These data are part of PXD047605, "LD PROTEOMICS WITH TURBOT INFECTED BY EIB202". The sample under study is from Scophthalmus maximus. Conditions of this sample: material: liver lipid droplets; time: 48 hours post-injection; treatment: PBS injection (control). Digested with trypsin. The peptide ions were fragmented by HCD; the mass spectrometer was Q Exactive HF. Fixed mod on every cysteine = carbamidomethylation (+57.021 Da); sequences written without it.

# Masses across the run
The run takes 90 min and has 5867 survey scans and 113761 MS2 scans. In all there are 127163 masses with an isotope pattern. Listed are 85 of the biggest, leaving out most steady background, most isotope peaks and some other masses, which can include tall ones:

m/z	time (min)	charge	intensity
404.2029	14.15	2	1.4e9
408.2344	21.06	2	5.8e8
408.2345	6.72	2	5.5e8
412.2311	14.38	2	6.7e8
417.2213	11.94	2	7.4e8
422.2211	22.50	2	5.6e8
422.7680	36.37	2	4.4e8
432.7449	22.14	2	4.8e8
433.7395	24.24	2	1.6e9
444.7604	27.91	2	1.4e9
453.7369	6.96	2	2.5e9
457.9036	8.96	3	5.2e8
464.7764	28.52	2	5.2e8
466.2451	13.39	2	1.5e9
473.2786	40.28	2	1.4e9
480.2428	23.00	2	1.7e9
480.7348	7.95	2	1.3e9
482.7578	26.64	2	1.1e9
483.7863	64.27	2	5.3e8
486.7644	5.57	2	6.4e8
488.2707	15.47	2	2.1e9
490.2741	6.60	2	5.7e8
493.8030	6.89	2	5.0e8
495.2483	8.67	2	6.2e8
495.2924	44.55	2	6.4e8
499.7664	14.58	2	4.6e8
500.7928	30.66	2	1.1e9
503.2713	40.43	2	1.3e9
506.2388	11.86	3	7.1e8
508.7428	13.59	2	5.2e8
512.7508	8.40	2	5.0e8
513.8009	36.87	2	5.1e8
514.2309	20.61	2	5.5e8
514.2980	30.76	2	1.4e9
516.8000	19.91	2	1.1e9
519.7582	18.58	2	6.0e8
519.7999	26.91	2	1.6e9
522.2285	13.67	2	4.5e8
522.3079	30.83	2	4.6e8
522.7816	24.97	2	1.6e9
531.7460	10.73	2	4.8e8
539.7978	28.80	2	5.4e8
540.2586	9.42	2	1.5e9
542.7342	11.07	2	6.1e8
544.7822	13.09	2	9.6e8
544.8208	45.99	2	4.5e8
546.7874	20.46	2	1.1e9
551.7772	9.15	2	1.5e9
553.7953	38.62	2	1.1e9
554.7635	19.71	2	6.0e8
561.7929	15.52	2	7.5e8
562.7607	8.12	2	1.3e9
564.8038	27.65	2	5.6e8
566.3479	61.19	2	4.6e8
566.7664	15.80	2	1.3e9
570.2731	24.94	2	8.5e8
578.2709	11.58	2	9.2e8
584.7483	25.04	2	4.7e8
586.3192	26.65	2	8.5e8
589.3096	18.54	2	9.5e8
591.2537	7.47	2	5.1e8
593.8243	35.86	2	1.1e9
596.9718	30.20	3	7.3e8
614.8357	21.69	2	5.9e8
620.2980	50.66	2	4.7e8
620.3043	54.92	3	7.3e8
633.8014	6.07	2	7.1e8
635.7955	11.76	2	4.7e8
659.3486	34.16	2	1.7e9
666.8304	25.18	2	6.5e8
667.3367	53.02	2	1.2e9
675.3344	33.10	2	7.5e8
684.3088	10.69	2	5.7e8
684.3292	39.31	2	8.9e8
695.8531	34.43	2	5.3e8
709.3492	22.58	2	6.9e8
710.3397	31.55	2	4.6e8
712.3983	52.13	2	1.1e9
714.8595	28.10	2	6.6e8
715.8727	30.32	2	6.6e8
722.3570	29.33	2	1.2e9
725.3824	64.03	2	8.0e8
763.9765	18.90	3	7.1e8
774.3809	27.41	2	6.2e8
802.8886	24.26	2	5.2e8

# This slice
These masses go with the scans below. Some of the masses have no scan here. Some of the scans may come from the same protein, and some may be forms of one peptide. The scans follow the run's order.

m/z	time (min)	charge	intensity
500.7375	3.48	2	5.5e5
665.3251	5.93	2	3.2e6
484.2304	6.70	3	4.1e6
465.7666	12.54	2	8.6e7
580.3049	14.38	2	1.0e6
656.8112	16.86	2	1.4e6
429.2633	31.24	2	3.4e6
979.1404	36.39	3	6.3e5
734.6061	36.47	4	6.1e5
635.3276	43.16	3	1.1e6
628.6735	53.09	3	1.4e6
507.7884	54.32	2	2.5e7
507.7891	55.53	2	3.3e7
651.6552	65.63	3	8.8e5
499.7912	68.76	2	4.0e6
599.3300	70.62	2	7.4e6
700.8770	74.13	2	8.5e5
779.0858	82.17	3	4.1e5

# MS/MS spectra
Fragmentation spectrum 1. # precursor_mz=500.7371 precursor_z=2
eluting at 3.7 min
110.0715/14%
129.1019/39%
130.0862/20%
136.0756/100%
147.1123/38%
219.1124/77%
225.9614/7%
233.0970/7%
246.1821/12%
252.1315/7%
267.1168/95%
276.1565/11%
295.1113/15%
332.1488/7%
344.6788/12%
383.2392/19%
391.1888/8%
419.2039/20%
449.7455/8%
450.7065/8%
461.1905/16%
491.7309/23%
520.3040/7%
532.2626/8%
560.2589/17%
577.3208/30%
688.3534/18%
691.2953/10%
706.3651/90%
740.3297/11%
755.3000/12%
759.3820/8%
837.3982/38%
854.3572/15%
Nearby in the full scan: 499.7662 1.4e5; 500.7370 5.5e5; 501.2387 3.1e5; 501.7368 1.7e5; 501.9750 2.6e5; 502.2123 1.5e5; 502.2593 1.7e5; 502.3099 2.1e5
Top candidate: YMEGHHVK (prob. 99%)
Protein: Mitochondrial import inner membrane translocase subunit TIM50 (timm50, A0A8D3DV44)
Assigned peaks: 110.0715 is imm. H; 129.1019 is y_1-18; 130.0862 is y_1-17; 136.0756 is imm. Y; 147.1123 is y_1; 246.1821 is y_2; 267.1168 is a_2; 295.1113 is b_2; 332.1488 is internal GHH; 344.6788 is y_6-18^2; 383.2392 is y_3; 419.2039 is y_7^2; 461.1905 is internal EGHH; 491.7309 is precursor-18^2; 520.3040 is y_4; 577.3208 is y_5; 688.3534 is y_6-18; 706.3651 is y_6; 755.3000 is b_6; 837.3982 is y_7; 854.3572 is b_7

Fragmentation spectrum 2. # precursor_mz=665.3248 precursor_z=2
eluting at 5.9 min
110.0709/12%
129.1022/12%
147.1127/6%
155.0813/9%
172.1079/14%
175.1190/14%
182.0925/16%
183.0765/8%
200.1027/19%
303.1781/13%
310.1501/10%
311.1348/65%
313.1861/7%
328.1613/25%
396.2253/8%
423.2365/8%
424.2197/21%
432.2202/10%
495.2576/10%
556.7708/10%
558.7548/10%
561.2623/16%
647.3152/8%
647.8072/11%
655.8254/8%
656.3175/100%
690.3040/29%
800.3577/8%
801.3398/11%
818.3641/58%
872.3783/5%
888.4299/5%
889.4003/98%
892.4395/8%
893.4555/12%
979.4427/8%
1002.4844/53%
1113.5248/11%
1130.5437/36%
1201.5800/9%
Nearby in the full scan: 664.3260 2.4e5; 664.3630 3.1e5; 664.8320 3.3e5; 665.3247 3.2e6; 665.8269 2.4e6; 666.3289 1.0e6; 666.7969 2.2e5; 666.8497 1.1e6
Top candidate: QAQLAQEEEQR (prob. 99%)
Protein: Mitochondrial import inner membrane translocase subunit TIM50 (timm50, A0A8D3DV44)
Assigned peaks: 172.1079 is a_2; 175.1190 is y_1; 182.0925 is b_2-18; 183.0765 is b_2-17; 200.1027 is b_2; 303.1781 is y_2; 310.1501 is b_3-18; 311.1348 is b_3-17; 313.1861 is internal AQL; 328.1613 is b_3; 423.2365 is b_4-18; 424.2197 is b_4-17; 432.2202 is y_3; 495.2576 is b_5-17; 556.7708 is y_9-18^2; 561.2623 is y_4; 656.3175 is precursor-18^2; 690.3040 is y_5; 800.3577 is y_6-18; 801.3398 is y_6-17; 818.3641 is y_6; 872.3783 is y_7-17; 889.4003 is y_7; 1002.4844 is y_8; 1113.5248 is y_9-17; 1130.5437 is y_9; 1201.5800 is y_10

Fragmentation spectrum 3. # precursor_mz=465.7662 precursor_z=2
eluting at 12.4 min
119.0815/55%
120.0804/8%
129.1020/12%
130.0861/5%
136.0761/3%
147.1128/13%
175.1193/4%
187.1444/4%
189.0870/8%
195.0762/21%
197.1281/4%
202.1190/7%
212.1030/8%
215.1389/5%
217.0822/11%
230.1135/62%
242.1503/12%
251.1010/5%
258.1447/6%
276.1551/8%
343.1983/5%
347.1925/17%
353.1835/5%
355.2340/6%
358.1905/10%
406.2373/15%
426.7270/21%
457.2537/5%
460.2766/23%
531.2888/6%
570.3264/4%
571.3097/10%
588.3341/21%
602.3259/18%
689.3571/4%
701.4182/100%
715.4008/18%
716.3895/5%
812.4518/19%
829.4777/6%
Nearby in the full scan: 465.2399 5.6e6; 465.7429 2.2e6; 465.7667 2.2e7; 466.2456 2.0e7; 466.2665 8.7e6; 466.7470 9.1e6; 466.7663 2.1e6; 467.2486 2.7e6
Top candidate: TQLQLAEK (prob. 99%)
Protein: Phosphatidylinositol 4-kinase alpha (F2P81_016300, A0A6A4SGJ6)
Assigned peaks: 129.1020 is y_1-18; 130.0861 is y_1-17; 147.1128 is y_1; 202.1190 is a_2; 212.1030 is b_2-18; 230.1135 is b_2; 242.1503 is internal QL; 258.1447 is y_2-18; 276.1551 is y_2; 343.1983 is b_3; 347.1925 is y_3; 355.2340 is internal LQL; 406.2373 is y_7-18^2; 457.2537 is precursor-17^2; 460.2766 is y_4; 570.3264 is y_5-18; 571.3097 is y_5-17; 588.3341 is y_5; 701.4182 is y_6; 812.4518 is y_7-17; 829.4777 is y_7

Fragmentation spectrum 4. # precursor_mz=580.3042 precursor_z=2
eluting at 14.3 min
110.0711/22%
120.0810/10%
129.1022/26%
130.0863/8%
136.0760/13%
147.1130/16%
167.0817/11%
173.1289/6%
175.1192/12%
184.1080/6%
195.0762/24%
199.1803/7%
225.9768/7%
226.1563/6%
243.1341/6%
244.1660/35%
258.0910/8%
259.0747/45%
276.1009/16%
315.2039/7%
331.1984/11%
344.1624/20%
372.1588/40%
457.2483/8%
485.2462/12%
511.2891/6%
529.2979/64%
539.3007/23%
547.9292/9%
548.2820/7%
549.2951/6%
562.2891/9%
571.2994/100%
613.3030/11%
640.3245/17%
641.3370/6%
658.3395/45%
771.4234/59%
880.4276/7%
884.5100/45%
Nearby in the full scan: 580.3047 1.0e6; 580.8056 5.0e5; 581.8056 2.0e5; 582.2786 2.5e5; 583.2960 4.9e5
Top candidate: QM[Oxidation]IIEPTSPK (prob. 99%)
Protein: Mitochondrial import inner membrane translocase subunit TIM50 (timm50, A0A8D3DV44)
Assigned peaks: 129.1022 is y_1-18; 130.0863 is y_1-17; 147.1130 is y_1; 226.1563 is y_2-18; 243.1341 is internal IE; 244.1660 is y_2; 258.0910 is b_2-18; 259.0747 is b_2-17; 276.1009 is b_2; 331.1984 is y_3; 372.1588 is b_3-17; 485.2462 is b_4-17; 511.2891 is y_5-18; 529.2979 is y_5; 571.2994 is precursor-18^2; 613.3030 is b_5-18; 640.3245 is y_6-18; 658.3395 is y_6; 771.4234 is y_7; 884.5100 is y_8

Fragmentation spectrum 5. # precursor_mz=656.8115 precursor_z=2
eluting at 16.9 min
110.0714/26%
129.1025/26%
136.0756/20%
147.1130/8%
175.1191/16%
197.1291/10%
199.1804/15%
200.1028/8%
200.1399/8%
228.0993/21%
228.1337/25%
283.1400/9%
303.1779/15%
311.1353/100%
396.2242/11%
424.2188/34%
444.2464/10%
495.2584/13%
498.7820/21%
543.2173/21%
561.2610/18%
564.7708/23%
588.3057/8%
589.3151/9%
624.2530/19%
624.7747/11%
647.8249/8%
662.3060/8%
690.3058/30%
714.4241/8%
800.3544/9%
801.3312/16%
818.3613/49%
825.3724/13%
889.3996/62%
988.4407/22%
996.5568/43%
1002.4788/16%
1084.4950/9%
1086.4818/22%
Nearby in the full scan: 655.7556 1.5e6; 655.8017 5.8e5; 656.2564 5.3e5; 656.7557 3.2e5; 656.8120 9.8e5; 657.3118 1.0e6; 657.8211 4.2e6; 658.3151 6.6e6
Compared with scan 2, the neutral mass is about 17.03 Da lighter. Recurring here: that scan's y_1, y_2, y_4, y_5, y_6, y_7 and y_8. Shifted by that mass: scan 2's b_3 to 311.1353.
Top candidate: [Gln->pyro-Glu]-QAQLAQEEEQR (prob. 99%)
Protein: Mitochondrial import inner membrane translocase subunit TIM50 (timm50, A0A8D3DV44)
Assigned peaks: 175.1191 is y_1; 200.1028 is internal AQ; 283.1400 is a_3; 303.1779 is y_2; 311.1353 is b_3; 396.2242 is a_4; 424.2188 is b_4; 495.2584 is b_5; 561.2610 is y_4; 690.3058 is y_5; 800.3544 is y_6-18; 801.3312 is y_6-17; 818.3613 is y_6; 889.3996 is y_7; 1002.4788 is y_8

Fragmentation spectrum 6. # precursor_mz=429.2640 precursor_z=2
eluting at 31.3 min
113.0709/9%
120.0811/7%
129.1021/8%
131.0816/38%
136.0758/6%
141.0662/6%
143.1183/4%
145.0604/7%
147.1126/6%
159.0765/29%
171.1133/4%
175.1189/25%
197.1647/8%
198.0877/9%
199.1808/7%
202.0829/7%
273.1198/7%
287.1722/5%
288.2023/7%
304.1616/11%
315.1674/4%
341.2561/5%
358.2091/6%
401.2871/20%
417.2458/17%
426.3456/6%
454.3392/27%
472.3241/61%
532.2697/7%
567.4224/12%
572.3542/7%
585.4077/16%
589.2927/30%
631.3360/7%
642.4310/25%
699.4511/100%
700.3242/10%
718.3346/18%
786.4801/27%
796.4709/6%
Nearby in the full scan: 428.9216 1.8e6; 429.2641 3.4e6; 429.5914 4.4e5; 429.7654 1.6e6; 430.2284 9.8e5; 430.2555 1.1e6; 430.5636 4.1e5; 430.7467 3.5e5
Top candidate: ASGGLALLR (prob. 99%)
Protein: Triokinase/FMN cyclase (SMAX5B_007079, A0A2U9B0B0)
Assigned peaks: 131.0816 is a_2; 141.0662 is b_2-18; 143.1183 is internal GL-28; 145.0604 is internal SG; 159.0765 is b_2; 171.1133 is internal GL; 175.1189 is y_1; 198.0877 is b_3-18; 202.0829 is internal SGG; 273.1198 is b_4; 288.2023 is y_2; 315.1674 is internal SGGL; 401.2871 is y_3; 472.3241 is y_4; 585.4077 is y_5; 642.4310 is y_6; 699.4511 is y_7; 786.4801 is y_8

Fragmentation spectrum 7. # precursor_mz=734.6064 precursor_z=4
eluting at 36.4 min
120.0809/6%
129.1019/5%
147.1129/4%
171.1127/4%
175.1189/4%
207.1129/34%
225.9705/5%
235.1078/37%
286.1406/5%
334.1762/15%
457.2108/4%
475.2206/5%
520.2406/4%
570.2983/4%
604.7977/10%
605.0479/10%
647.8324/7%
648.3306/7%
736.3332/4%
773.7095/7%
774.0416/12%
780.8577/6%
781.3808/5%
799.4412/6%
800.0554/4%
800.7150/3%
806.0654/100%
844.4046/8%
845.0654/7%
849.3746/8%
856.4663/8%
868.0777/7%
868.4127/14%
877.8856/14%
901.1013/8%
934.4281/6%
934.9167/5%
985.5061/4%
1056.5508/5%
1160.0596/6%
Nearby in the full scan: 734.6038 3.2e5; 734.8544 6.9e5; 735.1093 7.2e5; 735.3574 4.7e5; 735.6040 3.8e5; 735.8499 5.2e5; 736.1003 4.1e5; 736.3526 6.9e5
Top candidate: SFVADPPSAGTRPQDDTHAEGPLSPVMR (prob. 90%)
Protein: Triokinase/FMN cyclase (SMAX5B_007079, A0A2U9B0B0)
Assigned peaks: 120.0809 is imm. F; 171.1127 is internal VA; 175.1189 is y_1; 207.1129 is a_2; 235.1078 is b_2; 286.1406 is internal VAD; 334.1762 is b_3; 520.2406 is b_5; 570.2983 is internal PSAGTR; 647.8324 is y_12^2; 648.3306 is y_12^2 isotope; 773.7095 is y_22^3; 774.0416 is y_22^3 isotope; 806.0654 is y_23^3; 844.4046 is b_25^3; 856.4663 is y_8; 868.0777 is y_25^3; 868.4127 is y_25^3 isotope; 901.1013 is y_26^3; 985.5061 is y_9; 1056.5508 is y_10; 1160.0596 is y_22^2

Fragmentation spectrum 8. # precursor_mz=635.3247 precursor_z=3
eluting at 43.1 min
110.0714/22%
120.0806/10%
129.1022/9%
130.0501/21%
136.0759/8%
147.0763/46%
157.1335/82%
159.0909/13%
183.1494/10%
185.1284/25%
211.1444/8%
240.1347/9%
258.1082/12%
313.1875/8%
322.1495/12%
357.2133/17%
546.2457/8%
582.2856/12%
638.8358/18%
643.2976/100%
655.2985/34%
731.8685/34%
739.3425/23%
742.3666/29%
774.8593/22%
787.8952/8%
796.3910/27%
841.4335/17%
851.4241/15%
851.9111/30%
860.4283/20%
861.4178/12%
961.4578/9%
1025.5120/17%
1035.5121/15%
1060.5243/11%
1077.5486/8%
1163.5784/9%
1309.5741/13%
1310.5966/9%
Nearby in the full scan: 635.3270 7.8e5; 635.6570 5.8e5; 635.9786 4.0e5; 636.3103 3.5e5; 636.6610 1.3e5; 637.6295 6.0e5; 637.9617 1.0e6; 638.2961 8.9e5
Top candidate: AIQEWLQGHVVPGCPGR (prob. 99%)
Protein: Triokinase/FMN cyclase (SMAX5B_007079, A0A2U9B0B0)
Assigned peaks: 110.0714 is imm. H; 157.1335 is a_2; 159.0909 is imm. W; 185.1284 is b_2; 258.1082 is internal QE; 313.1875 is b_3; 322.1495 is y_6^2; 546.2457 is y_5; 582.2856 is y_11^2; 638.8358 is y_12^2; 643.2976 is y_6; 731.8685 is y_13^2; 742.3666 is y_7; 796.3910 is y_14^2; 841.4335 is y_8; 851.9111 is y_15-17^2; 860.4283 is y_15^2; 961.4578 is y_9-17; 1035.5121 is y_10; 1163.5784 is y_11

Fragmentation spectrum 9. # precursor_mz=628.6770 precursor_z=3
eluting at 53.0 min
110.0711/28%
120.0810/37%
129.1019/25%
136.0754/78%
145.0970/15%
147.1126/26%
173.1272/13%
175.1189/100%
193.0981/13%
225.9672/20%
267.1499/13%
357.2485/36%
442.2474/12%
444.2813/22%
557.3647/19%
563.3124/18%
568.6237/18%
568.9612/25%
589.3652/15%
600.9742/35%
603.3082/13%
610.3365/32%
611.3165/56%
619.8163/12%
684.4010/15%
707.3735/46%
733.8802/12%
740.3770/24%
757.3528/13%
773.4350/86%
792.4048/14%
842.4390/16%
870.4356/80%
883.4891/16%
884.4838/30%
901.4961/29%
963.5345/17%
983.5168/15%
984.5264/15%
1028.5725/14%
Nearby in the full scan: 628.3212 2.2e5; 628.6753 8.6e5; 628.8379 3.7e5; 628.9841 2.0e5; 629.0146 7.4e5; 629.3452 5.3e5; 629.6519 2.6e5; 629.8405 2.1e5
Top candidate: ILHDVEYLQSELSPLK (prob. 99%)
Protein: Phosphatidylinositol 4-kinase alpha (F2P81_016300, A0A6A4SGJ6)
Assigned peaks: 110.0711 is imm. H; 129.1019 is y_1-18; 136.0754 is imm. Y; 147.1126 is y_1; 357.2485 is y_3; 442.2474 is y_8-18^2; 444.2813 is y_4; 557.3647 is y_5; 707.3735 is b_6; 773.4350 is y_7; 842.4390 is a_7; 870.4356 is b_7; 883.4891 is y_8-18; 901.4961 is y_8; 983.5168 is b_8; 984.5264 is b_8 isotope

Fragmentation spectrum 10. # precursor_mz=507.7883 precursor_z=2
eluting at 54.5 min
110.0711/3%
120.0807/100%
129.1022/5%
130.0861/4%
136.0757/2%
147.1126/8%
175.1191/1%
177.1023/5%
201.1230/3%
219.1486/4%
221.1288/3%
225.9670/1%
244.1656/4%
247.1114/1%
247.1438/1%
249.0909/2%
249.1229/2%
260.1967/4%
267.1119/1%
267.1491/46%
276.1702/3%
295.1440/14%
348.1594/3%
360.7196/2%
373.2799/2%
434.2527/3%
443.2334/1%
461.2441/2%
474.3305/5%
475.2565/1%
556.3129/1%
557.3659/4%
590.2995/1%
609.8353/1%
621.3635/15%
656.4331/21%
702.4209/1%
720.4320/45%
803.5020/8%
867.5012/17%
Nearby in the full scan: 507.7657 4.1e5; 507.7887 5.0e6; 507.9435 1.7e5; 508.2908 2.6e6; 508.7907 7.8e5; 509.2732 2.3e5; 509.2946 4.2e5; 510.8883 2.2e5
Top candidate: FFVM[Oxidation]TLLK (prob. 99%)
Protein: Phosphatidylinositol 4-kinase alpha (F2P81_016300, A0A6A4SGJ6)
Assigned peaks: 120.0807 is imm. F; 129.1022 is y_1-18; 130.0861 is y_1-17; 147.1126 is y_1; 219.1486 is internal FV-28; 247.1114 is internal VM[Oxidation]; 247.1438 is internal FV; 249.0909 is internal M[Oxidation]T; 260.1967 is y_2; 267.1491 is a_2; 295.1440 is b_2; 348.1594 is internal VM[Oxidation]T; 360.7196 is y_6^2; 373.2799 is y_3; 434.2527 is y_7^2; 461.2441 is internal VM[Oxidation]TL; 474.3305 is y_4; 475.2565 is internal M[Oxidation]TLL; 557.3659 is y_5-64; 621.3635 is y_5; 656.4331 is y_6-64; 702.4209 is y_6-18; 720.4320 is y_6; 803.5020 is y_7-64; 867.5012 is y_7

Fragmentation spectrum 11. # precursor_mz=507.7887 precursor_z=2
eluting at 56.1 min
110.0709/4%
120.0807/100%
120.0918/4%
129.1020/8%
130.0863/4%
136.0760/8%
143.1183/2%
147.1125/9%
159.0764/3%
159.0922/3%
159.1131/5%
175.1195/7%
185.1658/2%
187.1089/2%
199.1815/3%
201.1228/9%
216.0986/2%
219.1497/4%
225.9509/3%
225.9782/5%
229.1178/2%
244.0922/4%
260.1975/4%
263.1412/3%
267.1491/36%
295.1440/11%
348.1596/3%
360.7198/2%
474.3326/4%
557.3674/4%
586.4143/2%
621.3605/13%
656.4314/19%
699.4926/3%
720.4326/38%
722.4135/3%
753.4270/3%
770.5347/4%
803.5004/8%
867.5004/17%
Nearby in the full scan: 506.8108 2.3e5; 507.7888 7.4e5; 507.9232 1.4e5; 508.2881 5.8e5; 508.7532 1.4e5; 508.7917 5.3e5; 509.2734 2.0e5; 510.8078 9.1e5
The same precursor as scan 10, but 2 min later. Shared peaks include that scan's b_2, y_1, y_2, y_4, y_5, y_6, y_6^2 and y_7.
Top candidate: FFVM[Oxidation]TLLK (prob. 99%)
Protein: Phosphatidylinositol 4-kinase alpha (F2P81_016300, A0A6A4SGJ6)
Assigned peaks: 120.0807 is imm. F; 129.1020 is y_1-18; 130.0863 is y_1-17; 147.1125 is y_1; 260.1975 is y_2; 267.1491 is a_2; 295.1440 is b_2; 348.1596 is internal VM[Oxidation]T; 360.7198 is y_6^2; 474.3326 is y_4; 557.3674 is y_5-64; 621.3605 is y_5; 656.4314 is y_6-64; 720.4326 is y_6; 803.5004 is y_7-64; 867.5004 is y_7

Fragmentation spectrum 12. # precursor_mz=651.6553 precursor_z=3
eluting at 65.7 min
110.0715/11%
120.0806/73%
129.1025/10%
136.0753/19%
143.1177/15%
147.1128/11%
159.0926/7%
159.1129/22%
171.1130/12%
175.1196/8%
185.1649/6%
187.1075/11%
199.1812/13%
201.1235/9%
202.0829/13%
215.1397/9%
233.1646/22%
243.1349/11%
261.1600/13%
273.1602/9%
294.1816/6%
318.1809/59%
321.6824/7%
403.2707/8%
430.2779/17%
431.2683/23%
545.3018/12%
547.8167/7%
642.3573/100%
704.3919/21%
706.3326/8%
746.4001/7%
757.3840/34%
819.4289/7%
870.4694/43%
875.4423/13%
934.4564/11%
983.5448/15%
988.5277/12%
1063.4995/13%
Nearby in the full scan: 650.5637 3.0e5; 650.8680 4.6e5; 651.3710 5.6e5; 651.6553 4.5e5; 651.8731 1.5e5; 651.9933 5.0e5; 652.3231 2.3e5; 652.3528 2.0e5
Top candidate: SVLENYALEDDPIEAFK (prob. 99%)
Protein: Mitochondrial import inner membrane translocase subunit TIM50 (timm50, A0A8D3DV44)
Assigned peaks: 120.0806 is imm. F; 129.1025 is y_1-18; 136.0753 is imm. Y; 147.1128 is y_1; 159.1129 is a_2; 187.1075 is b_2; 294.1816 is y_2; 704.3919 is y_6; 706.3326 is b_6; 819.4289 is y_7; 934.4564 is y_8; 1063.4995 is y_9

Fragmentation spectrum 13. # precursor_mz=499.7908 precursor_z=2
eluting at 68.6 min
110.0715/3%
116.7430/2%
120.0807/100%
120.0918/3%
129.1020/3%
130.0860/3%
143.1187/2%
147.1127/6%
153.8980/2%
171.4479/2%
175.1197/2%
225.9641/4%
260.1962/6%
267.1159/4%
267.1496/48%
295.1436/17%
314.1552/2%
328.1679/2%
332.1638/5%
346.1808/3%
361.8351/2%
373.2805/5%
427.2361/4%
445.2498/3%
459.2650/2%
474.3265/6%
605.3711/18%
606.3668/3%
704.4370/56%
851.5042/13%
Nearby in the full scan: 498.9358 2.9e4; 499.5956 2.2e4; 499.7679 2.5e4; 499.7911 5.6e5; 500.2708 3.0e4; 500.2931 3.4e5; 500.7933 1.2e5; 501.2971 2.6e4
Relative to scan 10, this peptide measures about 16.00 Da lighter. Recurring here: scan 10's b_2, y_1, y_2, y_3 and y_4. Shifted by that mass: scan 10's y_5 to 605.3711, y_6 to 704.4370, y_7 to 851.5042.
Top candidate: FFVMTLLK (prob. 99%)
Protein: Phosphatidylinositol 4-kinase alpha (F2P81_016300, A0A6A4SGJ6)
Assigned peaks: 120.0807 is imm. F; 129.1020 is y_1-18; 130.0860 is y_1-17; 147.1127 is y_1; 260.1962 is y_2; 267.1496 is a_2; 295.1436 is b_2; 314.1552 is internal VMT-18; 328.1679 is internal MTL-18; 332.1638 is internal VMT; 346.1808 is internal MTL; 373.2805 is y_3; 445.2498 is internal VMTL; 459.2650 is internal MTLL; 474.3265 is y_4; 605.3711 is y_5; 704.4370 is y_6; 851.5042 is y_7

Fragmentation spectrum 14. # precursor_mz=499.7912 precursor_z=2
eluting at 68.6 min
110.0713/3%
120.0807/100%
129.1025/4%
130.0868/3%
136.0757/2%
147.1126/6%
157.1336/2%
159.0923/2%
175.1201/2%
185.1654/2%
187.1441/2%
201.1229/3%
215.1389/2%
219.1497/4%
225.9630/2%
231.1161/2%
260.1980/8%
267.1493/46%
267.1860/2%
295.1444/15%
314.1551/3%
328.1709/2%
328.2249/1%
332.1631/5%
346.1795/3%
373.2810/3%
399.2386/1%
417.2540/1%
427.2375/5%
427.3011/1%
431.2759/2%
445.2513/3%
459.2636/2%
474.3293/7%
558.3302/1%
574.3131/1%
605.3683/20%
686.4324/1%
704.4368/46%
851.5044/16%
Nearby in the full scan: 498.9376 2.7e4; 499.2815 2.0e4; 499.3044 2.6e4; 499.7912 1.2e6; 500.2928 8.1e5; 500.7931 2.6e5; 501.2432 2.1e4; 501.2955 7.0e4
Same precursor as scan 13 and at about the same time. Shared peaks include scan 13's b_2, y_1, y_2, y_3, y_4, y_5, y_6 and y_7.
Top candidate: FFVMTLLK (prob. 99%)
Protein: Phosphatidylinositol 4-kinase alpha (F2P81_016300, A0A6A4SGJ6)
Assigned peaks: 120.0807 is imm. F; 129.1025 is y_1-18; 130.0868 is y_1-17; 147.1126 is y_1; 187.1441 is internal TL-28; 215.1389 is internal TL; 231.1161 is internal VM; 260.1980 is y_2; 267.1493 is a_2; 295.1444 is b_2; 314.1551 is internal VMT-18; 328.1709 is internal MTL-18; 328.2249 is internal TLL; 332.1631 is internal VMT; 346.1795 is internal MTL; 373.2810 is y_3; 417.2540 is y_7-18^2; 445.2513 is internal VMTL; 459.2636 is internal MTLL; 474.3293 is y_4; 605.3683 is y_5; 686.4324 is y_6-18; 704.4368 is y_6; 851.5044 is y_7

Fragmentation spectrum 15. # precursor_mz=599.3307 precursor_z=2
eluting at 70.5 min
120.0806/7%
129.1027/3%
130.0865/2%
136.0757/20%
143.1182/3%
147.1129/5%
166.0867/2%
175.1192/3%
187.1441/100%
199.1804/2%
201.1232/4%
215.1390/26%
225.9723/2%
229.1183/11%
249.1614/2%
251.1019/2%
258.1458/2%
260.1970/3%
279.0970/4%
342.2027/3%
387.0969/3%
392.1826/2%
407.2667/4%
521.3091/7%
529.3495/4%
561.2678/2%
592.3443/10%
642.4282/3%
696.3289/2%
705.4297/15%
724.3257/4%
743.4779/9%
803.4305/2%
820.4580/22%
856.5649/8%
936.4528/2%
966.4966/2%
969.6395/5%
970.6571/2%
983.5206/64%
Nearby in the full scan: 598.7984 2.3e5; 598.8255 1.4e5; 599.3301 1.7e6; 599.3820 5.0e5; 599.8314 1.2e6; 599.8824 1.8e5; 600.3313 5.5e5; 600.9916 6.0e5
Top candidate: TLYDLANFLK (prob. 99%)
Protein: Mitochondrial import inner membrane translocase subunit TIM50 (timm50, A0A8D3DV44)
Assigned peaks: 120.0806 is imm. F; 129.1027 is y_1-18; 130.0865 is y_1-17; 136.0757 is imm. Y; 147.1129 is y_1; 187.1441 is a_2; 201.1232 is internal DL-28; 215.1390 is b_2; 229.1183 is internal DL; 251.1019 is internal YD-28; 260.1970 is y_2; 279.0970 is internal YD; 392.1826 is internal LYD; 407.2667 is y_3; 521.3091 is y_4; 592.3443 is y_5; 705.4297 is y_6; 803.4305 is y_7-17; 820.4580 is y_7; 966.4966 is y_8-17; 983.5206 is y_8

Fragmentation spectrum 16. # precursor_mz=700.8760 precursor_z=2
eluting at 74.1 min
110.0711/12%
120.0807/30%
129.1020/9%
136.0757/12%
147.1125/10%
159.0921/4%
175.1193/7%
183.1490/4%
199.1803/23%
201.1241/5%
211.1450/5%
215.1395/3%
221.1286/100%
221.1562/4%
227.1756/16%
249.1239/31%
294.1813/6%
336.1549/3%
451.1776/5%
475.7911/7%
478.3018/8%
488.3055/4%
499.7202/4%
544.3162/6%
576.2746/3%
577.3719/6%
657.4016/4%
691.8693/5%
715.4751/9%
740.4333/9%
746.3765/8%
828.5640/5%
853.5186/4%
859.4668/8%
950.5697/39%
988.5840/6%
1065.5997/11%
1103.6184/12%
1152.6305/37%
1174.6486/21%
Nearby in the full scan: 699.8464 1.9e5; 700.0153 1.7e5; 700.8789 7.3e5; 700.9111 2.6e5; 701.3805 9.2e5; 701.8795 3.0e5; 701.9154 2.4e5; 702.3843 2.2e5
Top candidate: TFSDPLYVAIFK (prob. 99%)
Protein: Phosphatidylinositol 4-kinase alpha (F2P81_016300, A0A6A4SGJ6)
Assigned peaks: 120.0807 is imm. F; 129.1020 is y_1-18; 136.0757 is imm. Y; 147.1125 is y_1; 183.1490 is internal PL-28; 211.1450 is internal PL; 221.1286 is a_2; 249.1239 is b_2; 294.1813 is y_2; 336.1549 is b_3; 451.1776 is b_4; 475.7911 is y_8^2; 478.3018 is y_4; 544.3162 is internal PLYVA; 577.3719 is y_5; 657.4016 is internal PLYVAI; 691.8693 is precursor-18^2; 740.4333 is y_6; 853.5186 is y_7; 950.5697 is y_8; 1065.5997 is y_9; 1152.6305 is y_10
Another precursor seems to contribute: LLADCLTIVIAAK (2+), giving 227.1756 is b_2; 715.4751 is y_7; 988.5840 is y_9; 1103.6184 is y_10; 1174.6486 is y_11

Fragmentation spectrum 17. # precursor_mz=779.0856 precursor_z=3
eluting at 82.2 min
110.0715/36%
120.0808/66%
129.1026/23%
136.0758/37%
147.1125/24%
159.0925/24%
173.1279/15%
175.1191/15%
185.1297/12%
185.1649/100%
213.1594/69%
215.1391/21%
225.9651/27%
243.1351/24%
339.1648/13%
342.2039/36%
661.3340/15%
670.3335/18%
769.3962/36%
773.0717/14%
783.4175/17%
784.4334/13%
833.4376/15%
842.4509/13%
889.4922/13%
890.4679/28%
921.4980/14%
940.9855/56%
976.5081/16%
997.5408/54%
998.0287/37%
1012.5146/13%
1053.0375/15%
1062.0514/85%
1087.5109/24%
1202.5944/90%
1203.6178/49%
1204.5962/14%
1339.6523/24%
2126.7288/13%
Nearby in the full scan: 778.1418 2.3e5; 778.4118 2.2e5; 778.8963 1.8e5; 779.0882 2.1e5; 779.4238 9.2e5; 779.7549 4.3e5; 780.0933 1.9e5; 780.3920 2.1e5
Top candidate: VLELTDVLLHPEWSLATGWR (prob. 90%)
Protein: Mitochondrial import inner membrane translocase subunit TIM50 (timm50, A0A8D3DV44)
Assigned peaks: 110.0715 is imm. H; 159.0925 is imm. W; 175.1191 is y_1; 185.1297 is internal LA; 185.1649 is a_2; 213.1594 is b_2; 215.1391 is internal LT; 243.1351 is internal LE; 342.2039 is b_3; 661.3340 is y_11-18^2; 670.3335 is y_11^2; 773.0717 is precursor-18^3; 783.4175 is y_13^2; 890.4679 is y_15^2; 940.9855 is y_16^2; 976.5081 is y_8; 997.5408 is y_17^2; 1053.0375 is y_18-18^2; 1062.0514 is y_18^2; 1202.5944 is y_10; 1339.6523 is y_11

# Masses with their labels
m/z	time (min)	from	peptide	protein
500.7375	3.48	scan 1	YMEGHHVK	timm50
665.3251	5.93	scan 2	QAQLAQEEEQR	timm50
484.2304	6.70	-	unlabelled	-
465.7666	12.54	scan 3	TQLQLAEK	Phosphatidylinositol 4-kinase alpha (A0A6A4SGJ6)
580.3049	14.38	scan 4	QM[Oxidation]IIEPTSPK	timm50
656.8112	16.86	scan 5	[Gln->pyro-Glu]-QAQLAQEEEQR	timm50
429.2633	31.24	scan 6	ASGGLALLR	Triokinase/FMN cyclase (A0A2U9B0B0)
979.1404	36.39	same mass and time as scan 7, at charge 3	SFVADPPSAGTRPQDDTHAEGPLSPVMR	Triokinase/FMN cyclase (A0A2U9B0B0)
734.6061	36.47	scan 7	SFVADPPSAGTRPQDDTHAEGPLSPVMR	Triokinase/FMN cyclase (A0A2U9B0B0)
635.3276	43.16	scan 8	AIQEWLQGHVVPGCPGR	Triokinase/FMN cyclase (A0A2U9B0B0)
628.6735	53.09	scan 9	ILHDVEYLQSELSPLK	Phosphatidylinositol 4-kinase alpha (A0A6A4SGJ6)
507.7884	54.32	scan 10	FFVM[Oxidation]TLLK	Phosphatidylinositol 4-kinase alpha (A0A6A4SGJ6)
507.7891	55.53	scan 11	FFVM[Oxidation]TLLK	Phosphatidylinositol 4-kinase alpha (A0A6A4SGJ6)
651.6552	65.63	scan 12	SVLENYALEDDPIEAFK	timm50
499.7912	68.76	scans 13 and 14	FFVMTLLK	Phosphatidylinositol 4-kinase alpha (A0A6A4SGJ6)
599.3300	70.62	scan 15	TLYDLANFLK	timm50
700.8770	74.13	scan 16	TFSDPLYVAIFK	Phosphatidylinositol 4-kinase alpha (A0A6A4SGJ6)
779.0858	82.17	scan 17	VLELTDVLLHPEWSLATGWR	timm50

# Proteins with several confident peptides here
- Scans 1, 2, 4, 5, 12, 15 and 17: 6 peptides of Mitochondrial import inner membrane translocase subunit TIM50 (timm50, A0A8D3DV44). These scans cover residues 231-240, 258-277, 332-339, 382-391, 403-419 and 422-432 of its 459 residues.
- Scans 3, 9, 10, 11, 13, 14 and 16: 4 peptides of Phosphatidylinositol 4-kinase alpha (F2P81_016300, A0A6A4SGJ6). These scans cover residues 57-64, 205-212, 625-636 and 674-689 of its 2370 residues.
- Scans 6, 7 and 8: 3 peptides of Triokinase/FMN cyclase (SMAX5B_007079, A0A2U9B0B0). These scans cover residues 25-33, 394-421 and 460-476 of its 626 residues.